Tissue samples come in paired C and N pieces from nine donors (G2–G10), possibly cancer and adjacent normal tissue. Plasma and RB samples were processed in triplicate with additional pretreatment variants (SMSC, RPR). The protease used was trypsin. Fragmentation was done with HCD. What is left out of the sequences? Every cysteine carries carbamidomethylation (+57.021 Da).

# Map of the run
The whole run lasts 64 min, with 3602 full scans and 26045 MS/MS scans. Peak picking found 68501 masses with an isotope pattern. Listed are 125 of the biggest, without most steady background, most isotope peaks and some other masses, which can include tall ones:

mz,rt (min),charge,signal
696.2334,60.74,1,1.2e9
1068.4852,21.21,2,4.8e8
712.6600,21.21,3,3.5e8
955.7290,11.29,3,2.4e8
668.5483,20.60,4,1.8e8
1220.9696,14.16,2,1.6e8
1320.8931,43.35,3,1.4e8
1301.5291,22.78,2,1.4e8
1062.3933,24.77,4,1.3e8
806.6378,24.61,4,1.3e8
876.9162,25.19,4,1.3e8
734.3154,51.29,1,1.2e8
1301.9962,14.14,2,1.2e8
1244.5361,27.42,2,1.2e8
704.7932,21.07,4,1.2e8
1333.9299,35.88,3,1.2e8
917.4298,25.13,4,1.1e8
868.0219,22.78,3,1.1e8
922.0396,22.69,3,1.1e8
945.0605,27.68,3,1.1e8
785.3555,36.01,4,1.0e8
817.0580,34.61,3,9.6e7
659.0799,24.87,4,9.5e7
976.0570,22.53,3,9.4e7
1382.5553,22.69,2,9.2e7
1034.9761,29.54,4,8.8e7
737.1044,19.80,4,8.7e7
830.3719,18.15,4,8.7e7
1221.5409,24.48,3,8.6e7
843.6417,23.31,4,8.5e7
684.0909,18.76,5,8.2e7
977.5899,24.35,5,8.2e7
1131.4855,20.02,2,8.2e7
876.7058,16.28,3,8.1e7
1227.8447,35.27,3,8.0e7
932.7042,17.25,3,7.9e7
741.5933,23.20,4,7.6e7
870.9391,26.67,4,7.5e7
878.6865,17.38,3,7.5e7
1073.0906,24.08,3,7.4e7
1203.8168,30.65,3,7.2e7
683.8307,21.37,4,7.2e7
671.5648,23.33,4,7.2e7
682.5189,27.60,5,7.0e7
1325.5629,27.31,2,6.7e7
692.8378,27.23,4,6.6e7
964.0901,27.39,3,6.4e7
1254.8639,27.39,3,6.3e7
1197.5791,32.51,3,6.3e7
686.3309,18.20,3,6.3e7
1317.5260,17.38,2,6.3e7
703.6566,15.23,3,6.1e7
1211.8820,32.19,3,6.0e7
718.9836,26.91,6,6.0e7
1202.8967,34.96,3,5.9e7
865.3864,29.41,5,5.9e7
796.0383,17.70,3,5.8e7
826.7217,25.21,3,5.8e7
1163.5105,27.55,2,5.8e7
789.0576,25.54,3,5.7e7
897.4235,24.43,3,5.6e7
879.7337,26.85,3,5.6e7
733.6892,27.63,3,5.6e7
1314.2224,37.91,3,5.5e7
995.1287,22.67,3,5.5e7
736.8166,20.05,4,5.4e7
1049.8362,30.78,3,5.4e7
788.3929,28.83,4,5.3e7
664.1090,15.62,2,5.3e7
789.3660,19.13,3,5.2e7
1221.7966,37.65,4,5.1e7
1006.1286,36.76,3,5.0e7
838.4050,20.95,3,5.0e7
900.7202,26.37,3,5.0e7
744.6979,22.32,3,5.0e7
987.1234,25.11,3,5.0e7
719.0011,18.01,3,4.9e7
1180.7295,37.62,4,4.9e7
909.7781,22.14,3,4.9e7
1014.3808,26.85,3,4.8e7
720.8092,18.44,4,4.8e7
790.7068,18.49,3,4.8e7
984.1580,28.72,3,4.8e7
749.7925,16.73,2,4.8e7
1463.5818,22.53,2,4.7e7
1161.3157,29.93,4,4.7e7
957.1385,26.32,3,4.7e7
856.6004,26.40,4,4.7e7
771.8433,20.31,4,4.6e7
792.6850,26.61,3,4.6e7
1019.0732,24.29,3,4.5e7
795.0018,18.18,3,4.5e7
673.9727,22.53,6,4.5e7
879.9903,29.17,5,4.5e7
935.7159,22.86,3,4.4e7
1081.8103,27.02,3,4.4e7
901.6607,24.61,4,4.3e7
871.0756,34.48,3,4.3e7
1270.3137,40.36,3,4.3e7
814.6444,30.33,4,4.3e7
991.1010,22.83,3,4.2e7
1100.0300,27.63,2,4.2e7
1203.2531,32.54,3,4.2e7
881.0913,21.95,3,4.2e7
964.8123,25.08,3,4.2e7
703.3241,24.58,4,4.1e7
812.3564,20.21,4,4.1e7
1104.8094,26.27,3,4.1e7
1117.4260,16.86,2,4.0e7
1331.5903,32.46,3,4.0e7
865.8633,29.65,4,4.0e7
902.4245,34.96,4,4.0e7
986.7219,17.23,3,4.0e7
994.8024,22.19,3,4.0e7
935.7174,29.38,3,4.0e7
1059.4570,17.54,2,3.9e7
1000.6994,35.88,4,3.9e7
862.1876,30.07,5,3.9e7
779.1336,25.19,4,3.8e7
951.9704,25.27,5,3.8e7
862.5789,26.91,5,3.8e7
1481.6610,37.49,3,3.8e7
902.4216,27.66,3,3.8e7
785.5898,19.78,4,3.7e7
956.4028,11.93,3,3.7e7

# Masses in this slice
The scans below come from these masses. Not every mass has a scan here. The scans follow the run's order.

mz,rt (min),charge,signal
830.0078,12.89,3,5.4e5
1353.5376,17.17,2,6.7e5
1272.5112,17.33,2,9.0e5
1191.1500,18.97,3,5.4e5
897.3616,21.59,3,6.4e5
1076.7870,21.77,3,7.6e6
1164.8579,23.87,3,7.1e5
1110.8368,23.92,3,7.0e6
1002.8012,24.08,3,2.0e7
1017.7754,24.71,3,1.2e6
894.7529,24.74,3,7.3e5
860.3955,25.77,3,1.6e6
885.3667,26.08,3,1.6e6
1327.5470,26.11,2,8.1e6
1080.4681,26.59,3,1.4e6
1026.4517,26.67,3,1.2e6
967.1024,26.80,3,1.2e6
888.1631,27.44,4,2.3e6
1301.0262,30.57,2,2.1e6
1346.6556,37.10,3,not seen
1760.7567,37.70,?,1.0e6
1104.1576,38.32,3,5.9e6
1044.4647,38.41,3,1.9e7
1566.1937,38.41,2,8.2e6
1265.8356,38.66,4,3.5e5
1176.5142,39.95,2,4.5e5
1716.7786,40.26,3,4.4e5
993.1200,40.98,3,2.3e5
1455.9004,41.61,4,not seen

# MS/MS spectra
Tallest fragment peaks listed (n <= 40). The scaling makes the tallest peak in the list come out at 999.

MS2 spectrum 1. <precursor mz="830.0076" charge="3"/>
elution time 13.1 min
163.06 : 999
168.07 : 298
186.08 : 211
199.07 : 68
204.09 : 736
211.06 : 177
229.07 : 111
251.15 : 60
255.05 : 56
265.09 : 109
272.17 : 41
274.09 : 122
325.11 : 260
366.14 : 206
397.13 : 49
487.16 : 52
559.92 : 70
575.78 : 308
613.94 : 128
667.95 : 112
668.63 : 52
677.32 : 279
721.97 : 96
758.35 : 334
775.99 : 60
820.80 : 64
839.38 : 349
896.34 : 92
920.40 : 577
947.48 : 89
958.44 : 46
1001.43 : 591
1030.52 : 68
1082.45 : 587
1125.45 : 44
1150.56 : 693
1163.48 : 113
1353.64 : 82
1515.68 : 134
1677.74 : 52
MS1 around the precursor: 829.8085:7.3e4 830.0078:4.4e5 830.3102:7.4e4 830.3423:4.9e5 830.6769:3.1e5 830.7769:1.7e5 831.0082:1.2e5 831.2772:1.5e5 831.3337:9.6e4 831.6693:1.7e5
Assignment: HLNSSHPR, glycosylated (about 1541 Da of glycan, composition uncertain)
Match confidence: 90%
Lower-ranked matches: none close
Fragment assignments:
204.09: HexNAc
1150.56: Y1
920.40: Y5++
839.38: Y4++
758.35: Y3++
575.78: Y1++
168.07: HexNAc-2H2O
677.32: Y2++
186.08: HexNAc-H2O
366.14: HexHexNAc
1515.68: Y3
613.94: Y5+++
947.48: Y0
1353.64: Y2
559.92: Y4+++
251.15: b2
1677.74: Y4
272.17: y2

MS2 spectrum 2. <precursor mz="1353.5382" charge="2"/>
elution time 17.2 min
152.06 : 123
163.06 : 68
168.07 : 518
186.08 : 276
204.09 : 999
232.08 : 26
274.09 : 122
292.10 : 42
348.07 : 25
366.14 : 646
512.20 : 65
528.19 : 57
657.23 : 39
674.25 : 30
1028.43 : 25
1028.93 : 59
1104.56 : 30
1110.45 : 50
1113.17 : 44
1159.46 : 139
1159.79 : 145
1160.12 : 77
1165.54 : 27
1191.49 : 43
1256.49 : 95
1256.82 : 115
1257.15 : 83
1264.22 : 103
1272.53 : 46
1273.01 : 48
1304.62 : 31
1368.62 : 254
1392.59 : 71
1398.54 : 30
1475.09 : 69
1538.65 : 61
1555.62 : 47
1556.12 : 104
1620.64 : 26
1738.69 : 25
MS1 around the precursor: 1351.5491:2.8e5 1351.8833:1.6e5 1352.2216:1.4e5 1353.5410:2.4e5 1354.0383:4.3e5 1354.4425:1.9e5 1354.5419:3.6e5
Assignment: unassigned

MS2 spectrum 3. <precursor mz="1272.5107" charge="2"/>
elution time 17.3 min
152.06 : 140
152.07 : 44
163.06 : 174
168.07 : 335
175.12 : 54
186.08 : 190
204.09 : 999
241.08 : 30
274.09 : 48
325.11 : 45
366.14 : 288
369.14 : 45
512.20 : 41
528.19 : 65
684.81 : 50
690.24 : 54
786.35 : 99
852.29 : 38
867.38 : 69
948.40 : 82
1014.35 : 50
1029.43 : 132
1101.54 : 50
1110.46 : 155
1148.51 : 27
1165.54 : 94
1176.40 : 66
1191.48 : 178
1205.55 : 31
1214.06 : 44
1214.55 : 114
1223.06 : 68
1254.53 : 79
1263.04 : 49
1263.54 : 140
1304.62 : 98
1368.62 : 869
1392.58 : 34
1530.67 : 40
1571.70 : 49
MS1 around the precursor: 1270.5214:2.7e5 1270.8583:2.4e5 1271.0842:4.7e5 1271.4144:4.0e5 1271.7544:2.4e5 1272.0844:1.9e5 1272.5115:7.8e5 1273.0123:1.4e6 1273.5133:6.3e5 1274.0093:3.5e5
Assignment: not identified

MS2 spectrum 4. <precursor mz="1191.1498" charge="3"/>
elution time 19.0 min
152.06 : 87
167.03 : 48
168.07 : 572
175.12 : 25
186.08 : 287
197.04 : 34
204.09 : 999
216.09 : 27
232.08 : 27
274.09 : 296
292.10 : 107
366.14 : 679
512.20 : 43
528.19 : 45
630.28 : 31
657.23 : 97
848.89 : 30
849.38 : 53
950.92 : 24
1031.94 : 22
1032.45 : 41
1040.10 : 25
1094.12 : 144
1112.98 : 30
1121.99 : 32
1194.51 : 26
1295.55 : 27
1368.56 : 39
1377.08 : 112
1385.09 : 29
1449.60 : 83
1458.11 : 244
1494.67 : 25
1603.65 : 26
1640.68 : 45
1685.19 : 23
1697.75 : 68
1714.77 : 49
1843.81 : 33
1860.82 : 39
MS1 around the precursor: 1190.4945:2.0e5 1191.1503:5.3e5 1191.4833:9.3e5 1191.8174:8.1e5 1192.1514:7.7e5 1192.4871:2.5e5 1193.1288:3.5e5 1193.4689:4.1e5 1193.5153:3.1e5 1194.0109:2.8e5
Assignment: none found

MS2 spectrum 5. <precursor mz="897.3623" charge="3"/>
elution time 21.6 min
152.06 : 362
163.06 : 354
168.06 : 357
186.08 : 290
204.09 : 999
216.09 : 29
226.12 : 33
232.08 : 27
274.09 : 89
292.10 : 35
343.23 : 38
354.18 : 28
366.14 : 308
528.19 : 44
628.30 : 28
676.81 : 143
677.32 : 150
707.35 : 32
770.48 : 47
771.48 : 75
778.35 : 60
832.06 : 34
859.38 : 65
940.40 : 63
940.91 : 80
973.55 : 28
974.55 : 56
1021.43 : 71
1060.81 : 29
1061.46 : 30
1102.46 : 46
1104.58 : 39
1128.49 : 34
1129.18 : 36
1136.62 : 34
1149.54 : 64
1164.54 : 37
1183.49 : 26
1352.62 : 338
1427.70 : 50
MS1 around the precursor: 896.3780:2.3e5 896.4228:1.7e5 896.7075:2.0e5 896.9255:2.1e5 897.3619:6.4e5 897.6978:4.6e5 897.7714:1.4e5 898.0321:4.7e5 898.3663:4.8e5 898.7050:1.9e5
Assignment: none found

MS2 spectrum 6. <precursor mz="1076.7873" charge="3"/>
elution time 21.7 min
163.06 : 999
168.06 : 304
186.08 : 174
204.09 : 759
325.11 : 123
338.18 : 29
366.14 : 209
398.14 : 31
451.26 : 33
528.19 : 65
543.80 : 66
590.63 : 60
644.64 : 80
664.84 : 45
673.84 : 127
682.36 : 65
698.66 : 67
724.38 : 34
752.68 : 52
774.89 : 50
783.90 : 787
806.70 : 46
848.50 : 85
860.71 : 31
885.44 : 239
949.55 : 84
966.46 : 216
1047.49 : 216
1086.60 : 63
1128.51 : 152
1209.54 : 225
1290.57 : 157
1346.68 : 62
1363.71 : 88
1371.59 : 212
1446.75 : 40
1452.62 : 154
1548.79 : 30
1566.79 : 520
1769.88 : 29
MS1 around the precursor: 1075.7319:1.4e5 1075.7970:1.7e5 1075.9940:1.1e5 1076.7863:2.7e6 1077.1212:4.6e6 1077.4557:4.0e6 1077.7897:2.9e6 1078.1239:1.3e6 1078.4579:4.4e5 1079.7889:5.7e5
Assignment: YN[Glycan:HexNAc2Hex9]HTGQVIIYR
Match confidence: 90%
Lower-ranked matches: none close
Fragment assignments:
783.90: Y1++
204.09: HexNAc
1566.79: Y1
168.06: HexNAc-2H2O
885.44: Y2++
1047.49: Y4++
966.46: Y3++
366.14: HexHexNAc
186.08: HexNAc-H2O
1128.51: Y5++
1363.71: Y0
848.50: y7
949.55: y8
644.64: Y3+++
698.66: Y4+++
543.80: y9++
682.36: Y0++
528.19: Hex2HexNAc
1086.60: y9
590.63: Y2+++
752.68: Y5+++
451.26: y3
398.14: b3-NH3
1769.88: Y2
338.18: y2

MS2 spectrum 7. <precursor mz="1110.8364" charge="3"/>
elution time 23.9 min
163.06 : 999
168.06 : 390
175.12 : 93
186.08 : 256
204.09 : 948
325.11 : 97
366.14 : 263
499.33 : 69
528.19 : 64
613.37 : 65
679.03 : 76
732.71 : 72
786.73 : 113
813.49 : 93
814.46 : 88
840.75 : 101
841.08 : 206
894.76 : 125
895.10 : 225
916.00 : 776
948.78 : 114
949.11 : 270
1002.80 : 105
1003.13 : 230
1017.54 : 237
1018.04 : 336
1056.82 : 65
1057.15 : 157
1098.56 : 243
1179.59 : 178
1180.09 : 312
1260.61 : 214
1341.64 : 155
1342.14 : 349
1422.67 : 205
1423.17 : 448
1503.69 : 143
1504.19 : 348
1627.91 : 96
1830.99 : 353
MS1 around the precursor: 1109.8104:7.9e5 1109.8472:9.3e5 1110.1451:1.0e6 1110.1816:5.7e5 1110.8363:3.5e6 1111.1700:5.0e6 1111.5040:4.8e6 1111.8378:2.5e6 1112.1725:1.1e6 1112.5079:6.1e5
Assignment: LSQGNTTLSINPVKR carrying about 1703 Da of N-glycan of unsettled composition
Match confidence: 90%
Lower-ranked matches: none close
Fragment assignments:
204.09: HexNAc
916.00: Y1++
168.06: HexNAc-2H2O
1830.99: Y1
1018.04: Y2++ iso1
1180.09: Y4++ iso1
366.14: HexHexNAc
186.08: HexNAc-H2O
1098.56: Y3++
1017.54: Y2++
1260.61: Y5++
841.08: Y5+++ iso1
1179.59: Y4++
786.73: Y4+++
840.75: Y5+++
1627.91: Y0
175.12: y1
813.49: y7
814.46: Y0++
732.71: Y3+++
499.33: y4
613.37: y5
528.19: Hex2HexNAc

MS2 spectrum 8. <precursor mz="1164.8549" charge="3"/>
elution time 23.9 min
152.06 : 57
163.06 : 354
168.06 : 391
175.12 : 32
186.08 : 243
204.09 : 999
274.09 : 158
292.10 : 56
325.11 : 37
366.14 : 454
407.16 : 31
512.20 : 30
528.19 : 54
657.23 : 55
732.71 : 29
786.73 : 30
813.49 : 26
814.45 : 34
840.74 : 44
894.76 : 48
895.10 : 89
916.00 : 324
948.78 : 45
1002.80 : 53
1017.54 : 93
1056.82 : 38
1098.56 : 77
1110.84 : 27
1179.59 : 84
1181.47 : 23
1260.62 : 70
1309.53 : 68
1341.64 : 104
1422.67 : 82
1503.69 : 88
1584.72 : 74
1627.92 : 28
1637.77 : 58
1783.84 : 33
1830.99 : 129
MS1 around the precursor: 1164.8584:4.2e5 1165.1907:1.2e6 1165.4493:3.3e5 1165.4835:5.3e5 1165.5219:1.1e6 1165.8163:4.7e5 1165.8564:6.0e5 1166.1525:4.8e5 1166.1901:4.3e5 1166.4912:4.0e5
Assignment: unknown

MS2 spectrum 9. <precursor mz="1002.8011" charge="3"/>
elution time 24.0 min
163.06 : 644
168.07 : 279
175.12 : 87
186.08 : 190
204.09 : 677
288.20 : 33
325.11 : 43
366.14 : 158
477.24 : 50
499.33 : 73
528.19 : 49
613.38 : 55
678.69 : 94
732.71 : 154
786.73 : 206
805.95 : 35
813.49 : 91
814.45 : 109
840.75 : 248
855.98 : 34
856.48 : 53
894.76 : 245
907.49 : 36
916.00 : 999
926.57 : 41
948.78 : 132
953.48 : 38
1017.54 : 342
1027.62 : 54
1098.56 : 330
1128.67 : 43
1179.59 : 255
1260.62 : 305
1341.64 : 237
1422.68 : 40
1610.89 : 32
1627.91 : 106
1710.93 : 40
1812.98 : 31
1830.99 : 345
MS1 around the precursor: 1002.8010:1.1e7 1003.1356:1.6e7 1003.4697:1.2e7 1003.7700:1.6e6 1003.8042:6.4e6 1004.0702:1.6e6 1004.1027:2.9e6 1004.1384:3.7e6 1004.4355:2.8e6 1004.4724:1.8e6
Assignment: LSQGN[Glycan:HexNAc2Hex6]TTLSINPVKR
Match confidence: 90%
Lower-ranked matches: none close
Fragment assignments:
916.00: Y1++
204.09: HexNAc
1830.99: Y1
1017.54: Y2++
1098.56: Y3++
1260.62: Y5++
168.07: HexNAc-2H2O
1179.59: Y4++
840.75: Y5+++
786.73: Y4+++
186.08: HexNAc-H2O
366.14: HexHexNAc
732.71: Y3+++
814.45: Y0++
1627.91: Y0
678.69: Y2+++
813.49: y7
175.12: y1
499.33: y4
613.38: y5
1027.62: y9
528.19: Hex2HexNAc
1128.67: y10
926.57: y8

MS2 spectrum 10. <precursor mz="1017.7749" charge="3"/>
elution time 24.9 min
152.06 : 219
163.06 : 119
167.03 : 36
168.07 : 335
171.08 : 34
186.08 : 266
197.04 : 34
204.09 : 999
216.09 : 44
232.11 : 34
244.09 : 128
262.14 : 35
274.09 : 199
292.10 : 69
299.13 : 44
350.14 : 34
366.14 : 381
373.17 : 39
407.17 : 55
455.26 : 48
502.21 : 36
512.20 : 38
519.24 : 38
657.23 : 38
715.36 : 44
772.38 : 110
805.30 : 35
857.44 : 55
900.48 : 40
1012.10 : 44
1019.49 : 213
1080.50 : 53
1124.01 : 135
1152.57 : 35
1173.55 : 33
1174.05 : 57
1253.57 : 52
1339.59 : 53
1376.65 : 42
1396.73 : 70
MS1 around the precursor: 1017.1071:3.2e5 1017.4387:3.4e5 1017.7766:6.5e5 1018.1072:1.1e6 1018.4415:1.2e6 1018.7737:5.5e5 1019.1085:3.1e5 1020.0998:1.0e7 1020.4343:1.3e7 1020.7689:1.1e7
Assignment: AGDMGNCVSGQQQEGGVSEEMKGPVQEDK
Match confidence: 90%
Lower-ranked matches: none close
Fragment assignments:
1124.01: y21++
244.09: b3
772.38: y7
1174.05: y22++ iso1
1080.50: y20++
1253.57: y23++
1012.10: prec-NH3+++
715.36: y6
900.48: y8
373.17: y3-H2O
519.24: y4
502.21: y4-NH3
805.30: b8
262.14: y2
1173.55: y22++

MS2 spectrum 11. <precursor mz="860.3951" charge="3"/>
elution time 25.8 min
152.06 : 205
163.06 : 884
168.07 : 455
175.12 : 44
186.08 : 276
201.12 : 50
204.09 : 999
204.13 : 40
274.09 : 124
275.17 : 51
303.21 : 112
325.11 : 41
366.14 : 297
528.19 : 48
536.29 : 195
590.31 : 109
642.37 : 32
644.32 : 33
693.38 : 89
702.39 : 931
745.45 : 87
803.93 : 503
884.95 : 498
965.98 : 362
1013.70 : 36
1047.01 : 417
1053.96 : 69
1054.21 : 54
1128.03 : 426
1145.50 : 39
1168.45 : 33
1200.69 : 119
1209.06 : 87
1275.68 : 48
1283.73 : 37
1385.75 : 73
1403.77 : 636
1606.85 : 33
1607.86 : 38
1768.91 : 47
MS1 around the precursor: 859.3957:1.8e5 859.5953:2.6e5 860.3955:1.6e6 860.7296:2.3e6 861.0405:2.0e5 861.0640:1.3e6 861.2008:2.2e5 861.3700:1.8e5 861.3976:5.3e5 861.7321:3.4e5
Assignment: EVNITIIDRK carrying about 1378 Da of N-glycan of unsettled composition
Match confidence: 90%
Lower-ranked matches: none close
Fragment assignments:
204.09: HexNAc
702.39: Y1++
1403.77: Y1
803.93: Y2++
884.95: Y3++
168.07: HexNAc-2H2O
1047.01: Y5++
965.98: Y4++
366.14: HexHexNAc
186.08: HexNAc-H2O
536.29: Y2+++
1200.69: Y0
303.21: y2
590.31: Y3+++
745.45: y6
201.12: a2
528.19: Hex2HexNAc
1768.91: Y3
1607.86: Y2 iso1
644.32: Y4+++
1606.85: Y2

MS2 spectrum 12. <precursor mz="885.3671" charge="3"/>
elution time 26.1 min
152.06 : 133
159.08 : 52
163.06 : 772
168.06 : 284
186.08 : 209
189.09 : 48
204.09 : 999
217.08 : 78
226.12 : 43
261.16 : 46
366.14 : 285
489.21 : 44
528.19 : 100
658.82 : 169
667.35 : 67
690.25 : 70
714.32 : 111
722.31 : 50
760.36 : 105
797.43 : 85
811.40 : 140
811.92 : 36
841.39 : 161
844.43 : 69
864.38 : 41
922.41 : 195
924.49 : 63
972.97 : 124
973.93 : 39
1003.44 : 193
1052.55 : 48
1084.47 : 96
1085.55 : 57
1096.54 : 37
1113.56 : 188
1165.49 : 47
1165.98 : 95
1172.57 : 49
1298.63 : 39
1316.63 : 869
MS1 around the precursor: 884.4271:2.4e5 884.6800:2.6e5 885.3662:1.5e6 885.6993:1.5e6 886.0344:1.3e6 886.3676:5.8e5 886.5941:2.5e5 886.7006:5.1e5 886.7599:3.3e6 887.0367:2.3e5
Assignment: SAEGTFFIN[Glycan:HexNAc2Hex7]K
Match confidence: 90%
Lower-ranked matches: none close
Fragment assignments:
204.09: HexNAc
1316.63: Y1
366.14: HexHexNAc
168.06: HexNAc-2H2O
186.08: HexNAc-H2O
922.41: Y4++
1003.44: Y5++
1113.56: Y0
658.82: Y1++
841.39: Y3++
760.36: Y2++
528.19: Hex2HexNAc
159.08: b2
722.31: b7-H2O
261.16: y2

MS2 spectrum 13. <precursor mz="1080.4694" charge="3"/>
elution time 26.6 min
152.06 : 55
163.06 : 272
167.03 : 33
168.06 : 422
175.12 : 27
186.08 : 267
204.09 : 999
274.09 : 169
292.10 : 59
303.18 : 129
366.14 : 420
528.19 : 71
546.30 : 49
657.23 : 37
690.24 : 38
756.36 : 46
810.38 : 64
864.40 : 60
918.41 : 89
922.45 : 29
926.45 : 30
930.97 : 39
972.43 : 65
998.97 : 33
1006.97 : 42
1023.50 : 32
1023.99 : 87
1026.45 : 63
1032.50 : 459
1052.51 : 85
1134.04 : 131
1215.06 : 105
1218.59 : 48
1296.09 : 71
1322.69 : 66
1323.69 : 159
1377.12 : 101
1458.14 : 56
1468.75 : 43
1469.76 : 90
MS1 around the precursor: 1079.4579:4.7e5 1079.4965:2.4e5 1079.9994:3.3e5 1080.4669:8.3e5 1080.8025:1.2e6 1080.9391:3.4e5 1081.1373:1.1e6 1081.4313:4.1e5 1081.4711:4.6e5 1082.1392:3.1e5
Assignment: QINSSISGNLWDKDQR plus an N-glycan near 1378 Da; its composition is open
Match confidence: 90%
Lower-ranked matches: none close
Fragment assignments:
204.09: HexNAc
1032.50: Y1++
168.06: HexNAc-2H2O
366.14: HexHexNAc
186.08: HexNAc-H2O
1134.04: Y2++
303.18: y2
1215.06: Y3++
1377.12: Y5++
918.41: Y5+++
528.19: Hex2HexNAc
1296.09: Y4++
810.38: y14++
864.40: Y4+++
546.30: y4
1218.59: y10
756.36: Y2+++
930.97: Y0++
175.12: y1

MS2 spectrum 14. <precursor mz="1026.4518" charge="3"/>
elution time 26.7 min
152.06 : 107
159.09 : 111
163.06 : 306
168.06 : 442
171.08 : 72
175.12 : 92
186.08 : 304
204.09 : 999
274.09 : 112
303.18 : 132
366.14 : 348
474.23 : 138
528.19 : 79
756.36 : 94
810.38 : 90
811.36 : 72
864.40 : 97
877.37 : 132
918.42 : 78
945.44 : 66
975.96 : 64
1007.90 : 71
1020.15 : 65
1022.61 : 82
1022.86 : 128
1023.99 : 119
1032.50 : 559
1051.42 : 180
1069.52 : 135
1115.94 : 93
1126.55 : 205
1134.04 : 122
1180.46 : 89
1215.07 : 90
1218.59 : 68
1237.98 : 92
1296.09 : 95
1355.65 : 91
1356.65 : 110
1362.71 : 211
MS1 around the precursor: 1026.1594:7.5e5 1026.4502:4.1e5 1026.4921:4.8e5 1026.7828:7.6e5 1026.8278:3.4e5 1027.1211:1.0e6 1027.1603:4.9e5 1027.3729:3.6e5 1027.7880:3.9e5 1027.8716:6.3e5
Assignment: QINSSISGNLWDKDQR, glycosylated (about 1216 Da of glycan, composition uncertain)
Match confidence: 90%
Lower-ranked matches: none close
Fragment assignments:
204.09: HexNAc
1032.50: Y1++
168.06: HexNAc-2H2O
366.14: HexHexNAc
186.08: HexNAc-H2O
303.18: y2
1134.04: Y2++
159.09: immonium W
864.40: Y4+++
1296.09: Y4++
756.36: Y2+++
175.12: y1
1215.07: Y3++
810.38: y14++
528.19: Hex2HexNAc
918.42: Y5+++
1218.59: y10

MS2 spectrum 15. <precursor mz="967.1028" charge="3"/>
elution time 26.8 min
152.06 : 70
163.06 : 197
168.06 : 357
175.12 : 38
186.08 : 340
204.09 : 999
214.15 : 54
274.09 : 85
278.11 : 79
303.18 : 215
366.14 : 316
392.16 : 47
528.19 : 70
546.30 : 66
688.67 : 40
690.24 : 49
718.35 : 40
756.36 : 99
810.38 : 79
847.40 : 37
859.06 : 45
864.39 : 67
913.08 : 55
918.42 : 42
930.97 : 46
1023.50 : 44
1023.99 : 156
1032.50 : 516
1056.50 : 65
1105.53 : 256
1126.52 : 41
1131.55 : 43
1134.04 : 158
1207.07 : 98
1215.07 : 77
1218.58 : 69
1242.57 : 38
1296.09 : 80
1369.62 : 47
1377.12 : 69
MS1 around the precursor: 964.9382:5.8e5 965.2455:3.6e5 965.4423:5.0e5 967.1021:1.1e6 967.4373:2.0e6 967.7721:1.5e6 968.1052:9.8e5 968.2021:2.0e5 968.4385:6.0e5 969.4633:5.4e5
Assignment: QINSSISGNLWDKDQR with an N-glycan of about 1038 Da, composition not settled
Match confidence: 90%
Lower-ranked matches: none close
Fragment assignments:
204.09: HexNAc
1032.50: Y1++
168.06: HexNAc-2H2O
186.08: HexNAc-H2O
366.14: HexHexNAc
1105.53: Y1+Fuc++
303.18: y2
1134.04: Y2++
756.36: Y2+++
1207.07: Y2+Fuc++
1296.09: Y4++
1215.07: Y3++
528.19: Hex2HexNAc
1218.58: y10
1377.12: Y5++
864.39: Y4+++
546.30: y4
214.15: a2
930.97: Y0++
1131.55: y9
918.42: Y5+++
688.67: Y1+++
175.12: y1
847.40: y6

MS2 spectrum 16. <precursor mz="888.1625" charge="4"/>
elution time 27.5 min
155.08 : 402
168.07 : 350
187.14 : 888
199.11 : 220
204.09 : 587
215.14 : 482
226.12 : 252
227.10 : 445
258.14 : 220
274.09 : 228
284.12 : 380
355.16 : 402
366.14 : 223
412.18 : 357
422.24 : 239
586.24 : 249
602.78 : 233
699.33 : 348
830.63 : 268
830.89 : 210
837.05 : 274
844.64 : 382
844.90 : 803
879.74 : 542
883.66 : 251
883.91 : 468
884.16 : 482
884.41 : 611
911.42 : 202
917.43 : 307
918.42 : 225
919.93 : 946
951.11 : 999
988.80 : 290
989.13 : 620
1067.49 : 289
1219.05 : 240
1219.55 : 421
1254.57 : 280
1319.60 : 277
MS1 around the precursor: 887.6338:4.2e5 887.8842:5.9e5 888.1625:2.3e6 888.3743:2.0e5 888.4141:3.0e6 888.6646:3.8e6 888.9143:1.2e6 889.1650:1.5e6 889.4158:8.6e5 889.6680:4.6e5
Assignment: SSGPEQITLEASSTEGHPGAPSPQHTDQTEAFQK
Match confidence: 90%
Lower-ranked matches: none close
Fragment assignments:
951.11: y27+++
919.93: y17++
844.90: y32++++ iso1
989.13: y28+++ iso1
884.41: prec-NH3++++ iso2
879.74: y25+++
884.16: prec-NH3++++ iso1
883.91: prec-NH3++++
1219.55: y23++ iso1
355.16: int(PEQ)
844.64: y32++++
284.12: int(GPE)
412.18: int(GPEQ)
699.33: b7
917.43: y26+++
988.80: y28+++
1067.49: y9
1254.57: y24++
226.12: int(PGA)
883.66: prec-H2O++++
586.24: b6
1219.05: y23++
422.24: y3
602.78: y10++
258.14: y2-NH3
911.42: y17-NH3++

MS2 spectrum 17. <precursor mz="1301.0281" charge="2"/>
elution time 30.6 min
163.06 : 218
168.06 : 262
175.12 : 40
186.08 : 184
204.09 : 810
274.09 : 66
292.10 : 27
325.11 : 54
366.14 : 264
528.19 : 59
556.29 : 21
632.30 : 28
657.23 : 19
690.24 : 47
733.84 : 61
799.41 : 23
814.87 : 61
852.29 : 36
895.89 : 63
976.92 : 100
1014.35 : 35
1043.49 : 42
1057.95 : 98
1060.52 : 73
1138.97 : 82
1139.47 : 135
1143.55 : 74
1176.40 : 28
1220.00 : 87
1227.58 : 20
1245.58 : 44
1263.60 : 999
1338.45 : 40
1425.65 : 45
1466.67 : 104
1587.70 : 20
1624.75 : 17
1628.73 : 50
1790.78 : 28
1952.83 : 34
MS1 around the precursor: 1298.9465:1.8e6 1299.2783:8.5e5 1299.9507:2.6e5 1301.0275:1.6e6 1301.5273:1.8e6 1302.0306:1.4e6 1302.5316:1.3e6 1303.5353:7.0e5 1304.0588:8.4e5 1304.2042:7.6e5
Assignment: FNGSVSFFR with an N-glycan of about 1541 Da, composition not settled
Match confidence: 90%
Lower-ranked matches: none close
Fragment assignments:
1263.60: Y1
204.09: HexNAc
366.14: HexHexNAc
168.06: HexNAc-2H2O
186.08: HexNAc-H2O
1466.67: Y2
976.92: Y5++
1060.52: Y0
895.89: Y4++
814.87: Y3++
733.84: Y2++
528.19: Hex2HexNAc
1628.73: Y3
175.12: y1
1952.83: Y5
632.30: Y1++
1790.78: Y4
799.41: y7
556.29: y4

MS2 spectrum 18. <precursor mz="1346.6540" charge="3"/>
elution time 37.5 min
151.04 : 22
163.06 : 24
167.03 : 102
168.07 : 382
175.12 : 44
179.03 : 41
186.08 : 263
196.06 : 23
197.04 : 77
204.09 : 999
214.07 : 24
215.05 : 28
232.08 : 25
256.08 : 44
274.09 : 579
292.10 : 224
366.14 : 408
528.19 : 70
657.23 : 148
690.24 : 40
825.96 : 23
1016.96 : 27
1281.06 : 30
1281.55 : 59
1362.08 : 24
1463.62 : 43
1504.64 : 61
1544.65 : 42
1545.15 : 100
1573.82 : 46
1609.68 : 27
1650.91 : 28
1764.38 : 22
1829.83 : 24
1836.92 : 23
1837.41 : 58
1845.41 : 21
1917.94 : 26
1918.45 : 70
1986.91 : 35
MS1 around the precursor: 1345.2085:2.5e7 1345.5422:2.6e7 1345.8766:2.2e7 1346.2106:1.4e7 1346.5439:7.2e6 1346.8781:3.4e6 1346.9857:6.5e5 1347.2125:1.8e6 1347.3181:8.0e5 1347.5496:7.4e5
Assignment: unassigned

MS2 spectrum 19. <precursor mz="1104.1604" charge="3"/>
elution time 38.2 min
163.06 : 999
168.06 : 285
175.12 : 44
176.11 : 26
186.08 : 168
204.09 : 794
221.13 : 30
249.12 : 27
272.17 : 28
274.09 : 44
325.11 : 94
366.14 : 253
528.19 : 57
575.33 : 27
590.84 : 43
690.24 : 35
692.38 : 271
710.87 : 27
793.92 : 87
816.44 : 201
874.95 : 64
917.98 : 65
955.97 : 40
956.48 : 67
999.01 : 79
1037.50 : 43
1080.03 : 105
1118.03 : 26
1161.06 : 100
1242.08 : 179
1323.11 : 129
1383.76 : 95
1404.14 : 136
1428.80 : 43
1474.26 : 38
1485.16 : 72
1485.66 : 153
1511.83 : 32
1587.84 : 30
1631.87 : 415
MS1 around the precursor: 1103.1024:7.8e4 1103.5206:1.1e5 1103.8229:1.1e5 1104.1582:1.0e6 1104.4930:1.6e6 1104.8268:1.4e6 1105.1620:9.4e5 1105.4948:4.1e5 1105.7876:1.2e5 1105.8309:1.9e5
Assignment: FTPPVVNVTWLR, glycosylated (about 1882 Da of glycan, composition uncertain)
Match confidence: 90%
Lower-ranked matches: none close
Fragment assignments:
204.09: HexNAc
1631.87: Y1
168.06: HexNAc-2H2O
366.14: HexHexNAc
816.44: Y1++
186.08: HexNAc-H2O
1080.03: Y4++
1161.06: Y5++
999.01: Y3++
917.98: Y2++
528.19: Hex2HexNAc
175.12: y1
274.09: NeuAc-H2O
1428.80: Y0
590.84: y10++
221.13: a2
575.33: y4
249.12: b2

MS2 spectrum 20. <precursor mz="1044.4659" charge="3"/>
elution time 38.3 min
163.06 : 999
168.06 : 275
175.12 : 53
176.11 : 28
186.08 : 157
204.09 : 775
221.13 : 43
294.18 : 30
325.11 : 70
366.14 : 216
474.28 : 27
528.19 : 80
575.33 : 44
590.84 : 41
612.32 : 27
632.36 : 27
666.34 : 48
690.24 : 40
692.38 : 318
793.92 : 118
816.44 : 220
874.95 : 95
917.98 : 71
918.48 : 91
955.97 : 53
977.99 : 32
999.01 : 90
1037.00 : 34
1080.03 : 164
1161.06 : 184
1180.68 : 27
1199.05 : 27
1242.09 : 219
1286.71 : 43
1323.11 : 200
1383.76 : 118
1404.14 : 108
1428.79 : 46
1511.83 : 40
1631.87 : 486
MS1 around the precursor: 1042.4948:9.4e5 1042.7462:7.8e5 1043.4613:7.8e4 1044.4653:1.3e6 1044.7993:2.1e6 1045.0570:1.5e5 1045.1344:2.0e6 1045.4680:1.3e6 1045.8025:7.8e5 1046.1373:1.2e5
Assignment: FTPPVVNVTWLR plus an N-glycan near 1703 Da; its composition is open
Match confidence: 90%
Lower-ranked matches: none close
Fragment assignments:
204.09: HexNAc
1631.87: Y1
168.06: HexNAc-2H2O
816.44: Y1++
366.14: HexHexNAc
1161.06: Y5++
1080.03: Y4++
186.08: HexNAc-H2O
918.48: Y2++ iso1
999.01: Y3++
528.19: Hex2HexNAc
917.98: Y2++
175.12: y1
666.34: Y3+++
1428.79: Y0
575.33: y4
221.13: a2
590.84: y10++
294.18: int(PPV)
612.32: Y2+++
1180.68: y10
474.28: y3
632.36: y11-H2O++

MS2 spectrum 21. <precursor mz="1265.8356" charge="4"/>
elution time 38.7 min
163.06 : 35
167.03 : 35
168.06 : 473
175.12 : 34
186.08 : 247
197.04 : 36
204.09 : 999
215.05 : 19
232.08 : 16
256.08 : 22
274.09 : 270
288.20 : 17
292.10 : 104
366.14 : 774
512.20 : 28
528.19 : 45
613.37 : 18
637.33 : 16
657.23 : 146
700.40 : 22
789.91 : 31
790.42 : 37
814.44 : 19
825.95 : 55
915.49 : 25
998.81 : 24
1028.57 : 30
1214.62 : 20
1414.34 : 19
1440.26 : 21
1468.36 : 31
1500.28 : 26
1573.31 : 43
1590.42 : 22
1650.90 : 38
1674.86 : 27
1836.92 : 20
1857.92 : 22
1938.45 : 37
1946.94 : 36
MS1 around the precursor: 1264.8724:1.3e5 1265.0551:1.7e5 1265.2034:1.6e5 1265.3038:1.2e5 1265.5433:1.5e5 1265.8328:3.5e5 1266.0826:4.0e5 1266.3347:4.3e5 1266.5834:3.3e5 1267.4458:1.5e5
Assignment: RSN[Glycan:HexNAc5Hex5Fuc1NeuAc1]YTPITNVPPEVTVLTNSPVELR as its M+1 isotope
Match confidence: 90%
Lower-ranked matches: none close
Fragment assignments:
204.09: HexNAc
366.14: HexHexNAc
168.06: HexNAc-2H2O
274.09: NeuAc-H2O
186.08: HexNAc-H2O
657.23: HexHexNAcNeuAc
292.10: NeuAc
825.95: y15++
528.19: Hex2HexNAc
1573.31: Y1+Fuc++
1650.90: y15
175.12: y1
1028.57: y9
512.20: HexHexNAcFuc
1674.86: Y2+Fuc++
1500.28: Y1++
915.49: y8
700.40: y6
814.44: y7
613.37: y5
288.20: y2

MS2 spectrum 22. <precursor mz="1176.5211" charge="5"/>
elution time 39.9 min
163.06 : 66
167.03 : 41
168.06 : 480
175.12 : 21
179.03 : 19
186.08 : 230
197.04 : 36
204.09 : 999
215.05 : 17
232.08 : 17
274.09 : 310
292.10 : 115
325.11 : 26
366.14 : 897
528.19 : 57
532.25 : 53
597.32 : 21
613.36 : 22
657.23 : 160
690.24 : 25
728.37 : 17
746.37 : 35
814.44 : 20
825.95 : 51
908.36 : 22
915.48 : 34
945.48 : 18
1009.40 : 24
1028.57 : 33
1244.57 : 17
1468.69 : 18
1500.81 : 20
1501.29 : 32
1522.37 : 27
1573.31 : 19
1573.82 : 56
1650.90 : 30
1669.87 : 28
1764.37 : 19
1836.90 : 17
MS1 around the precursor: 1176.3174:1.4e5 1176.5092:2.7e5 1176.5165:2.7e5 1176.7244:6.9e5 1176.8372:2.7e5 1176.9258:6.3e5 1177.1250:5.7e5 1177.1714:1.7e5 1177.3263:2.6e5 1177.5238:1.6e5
Assignment: unassigned

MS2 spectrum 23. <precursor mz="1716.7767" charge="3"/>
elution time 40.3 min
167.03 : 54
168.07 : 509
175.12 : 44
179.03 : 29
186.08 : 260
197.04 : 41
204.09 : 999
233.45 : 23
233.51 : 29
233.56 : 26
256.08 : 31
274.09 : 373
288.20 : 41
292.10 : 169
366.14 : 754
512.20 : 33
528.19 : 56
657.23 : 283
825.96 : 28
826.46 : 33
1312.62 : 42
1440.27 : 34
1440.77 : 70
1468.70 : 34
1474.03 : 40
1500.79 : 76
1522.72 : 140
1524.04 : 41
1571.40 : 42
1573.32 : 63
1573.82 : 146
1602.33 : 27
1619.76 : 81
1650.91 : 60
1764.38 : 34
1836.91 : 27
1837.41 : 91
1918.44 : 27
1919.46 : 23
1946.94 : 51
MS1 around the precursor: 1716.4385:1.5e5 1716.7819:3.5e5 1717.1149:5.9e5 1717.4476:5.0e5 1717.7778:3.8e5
Assignment: none found

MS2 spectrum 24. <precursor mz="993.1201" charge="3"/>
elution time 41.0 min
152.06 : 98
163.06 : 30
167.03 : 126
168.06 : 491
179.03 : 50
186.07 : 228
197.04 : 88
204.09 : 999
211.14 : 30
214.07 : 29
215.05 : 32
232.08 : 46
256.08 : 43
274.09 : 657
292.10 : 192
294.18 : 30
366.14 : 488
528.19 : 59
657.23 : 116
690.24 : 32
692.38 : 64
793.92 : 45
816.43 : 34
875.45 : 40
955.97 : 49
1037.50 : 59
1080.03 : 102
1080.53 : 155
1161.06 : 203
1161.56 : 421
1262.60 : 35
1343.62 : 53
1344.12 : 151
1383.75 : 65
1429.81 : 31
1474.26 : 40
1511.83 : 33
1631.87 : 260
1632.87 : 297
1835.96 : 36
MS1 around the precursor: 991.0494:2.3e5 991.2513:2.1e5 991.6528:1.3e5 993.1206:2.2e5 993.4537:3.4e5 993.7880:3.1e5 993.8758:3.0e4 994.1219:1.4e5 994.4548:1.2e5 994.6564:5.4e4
Assignment: no confident match

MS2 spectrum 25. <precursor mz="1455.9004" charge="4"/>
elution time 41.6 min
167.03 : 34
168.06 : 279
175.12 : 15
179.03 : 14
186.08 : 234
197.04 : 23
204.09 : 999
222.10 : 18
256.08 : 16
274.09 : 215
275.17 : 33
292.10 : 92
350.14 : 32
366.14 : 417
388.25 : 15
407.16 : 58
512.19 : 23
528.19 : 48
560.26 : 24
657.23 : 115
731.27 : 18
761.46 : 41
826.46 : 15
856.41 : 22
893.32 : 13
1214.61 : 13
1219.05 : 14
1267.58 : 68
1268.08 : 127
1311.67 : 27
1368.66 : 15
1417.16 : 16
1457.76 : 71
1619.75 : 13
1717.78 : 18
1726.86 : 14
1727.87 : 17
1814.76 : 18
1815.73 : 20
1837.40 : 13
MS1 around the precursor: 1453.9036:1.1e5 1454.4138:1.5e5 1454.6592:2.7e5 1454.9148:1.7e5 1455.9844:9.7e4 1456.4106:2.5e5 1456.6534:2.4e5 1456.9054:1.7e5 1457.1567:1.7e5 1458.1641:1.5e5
Assignment: not identified

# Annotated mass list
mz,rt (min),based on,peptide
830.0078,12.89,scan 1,"HLNSSHPR, glycosylated (about 1541 Da of glycan, composition uncertain)"
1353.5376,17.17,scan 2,no label
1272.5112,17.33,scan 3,no label
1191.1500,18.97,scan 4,no label
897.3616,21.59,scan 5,no label
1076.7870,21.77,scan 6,YN[Glycan:HexNAc2Hex9]HTGQVIIYR
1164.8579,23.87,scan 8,no label
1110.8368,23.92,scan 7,LSQGNTTLSINPVKR plus an N-glycan near 1703 Da; its composition is open
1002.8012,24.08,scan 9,LSQGN[Glycan:HexNAc2Hex6]TTLSINPVKR
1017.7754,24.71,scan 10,AGDMGNCVSGQQQEGGVSEEMKGPVQEDK
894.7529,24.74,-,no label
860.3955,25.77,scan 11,EVNITIIDRK plus an N-glycan near 1378 Da; its composition is open
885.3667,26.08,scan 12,SAEGTFFIN[Glycan:HexNAc2Hex7]K
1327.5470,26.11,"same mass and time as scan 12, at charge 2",SAEGTFFIN[Glycan:HexNAc2Hex7]K
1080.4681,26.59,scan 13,QINSSISGNLWDKDQR carrying about 1378 Da of N-glycan of unsettled composition
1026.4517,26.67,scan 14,"QINSSISGNLWDKDQR, glycosylated (about 1216 Da of glycan, composition uncertain)"
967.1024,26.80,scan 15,QINSSISGNLWDKDQR plus an N-glycan near 1038 Da; its composition is open
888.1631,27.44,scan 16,SSGPEQITLEASSTEGHPGAPSPQHTDQTEAFQK
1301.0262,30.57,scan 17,FNGSVSFFR carrying about 1541 Da of N-glycan of unsettled composition
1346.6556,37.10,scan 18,no label
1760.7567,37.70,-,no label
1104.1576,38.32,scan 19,"FTPPVVNVTWLR, glycosylated (about 1882 Da of glycan, composition uncertain)"
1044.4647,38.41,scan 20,"FTPPVVNVTWLR with an N-glycan of about 1703 Da, composition not settled"
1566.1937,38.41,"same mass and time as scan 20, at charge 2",FTPPVVNVTWLR carrying about 1703 Da of N-glycan of unsettled composition
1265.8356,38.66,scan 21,RSN[Glycan:HexNAc5Hex5Fuc1NeuAc1]YTPITNVPPEVTVLTNSPVELR as its M+1 isotope
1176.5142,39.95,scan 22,no label
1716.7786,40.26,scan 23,no label
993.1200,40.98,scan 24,no label
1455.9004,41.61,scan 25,no label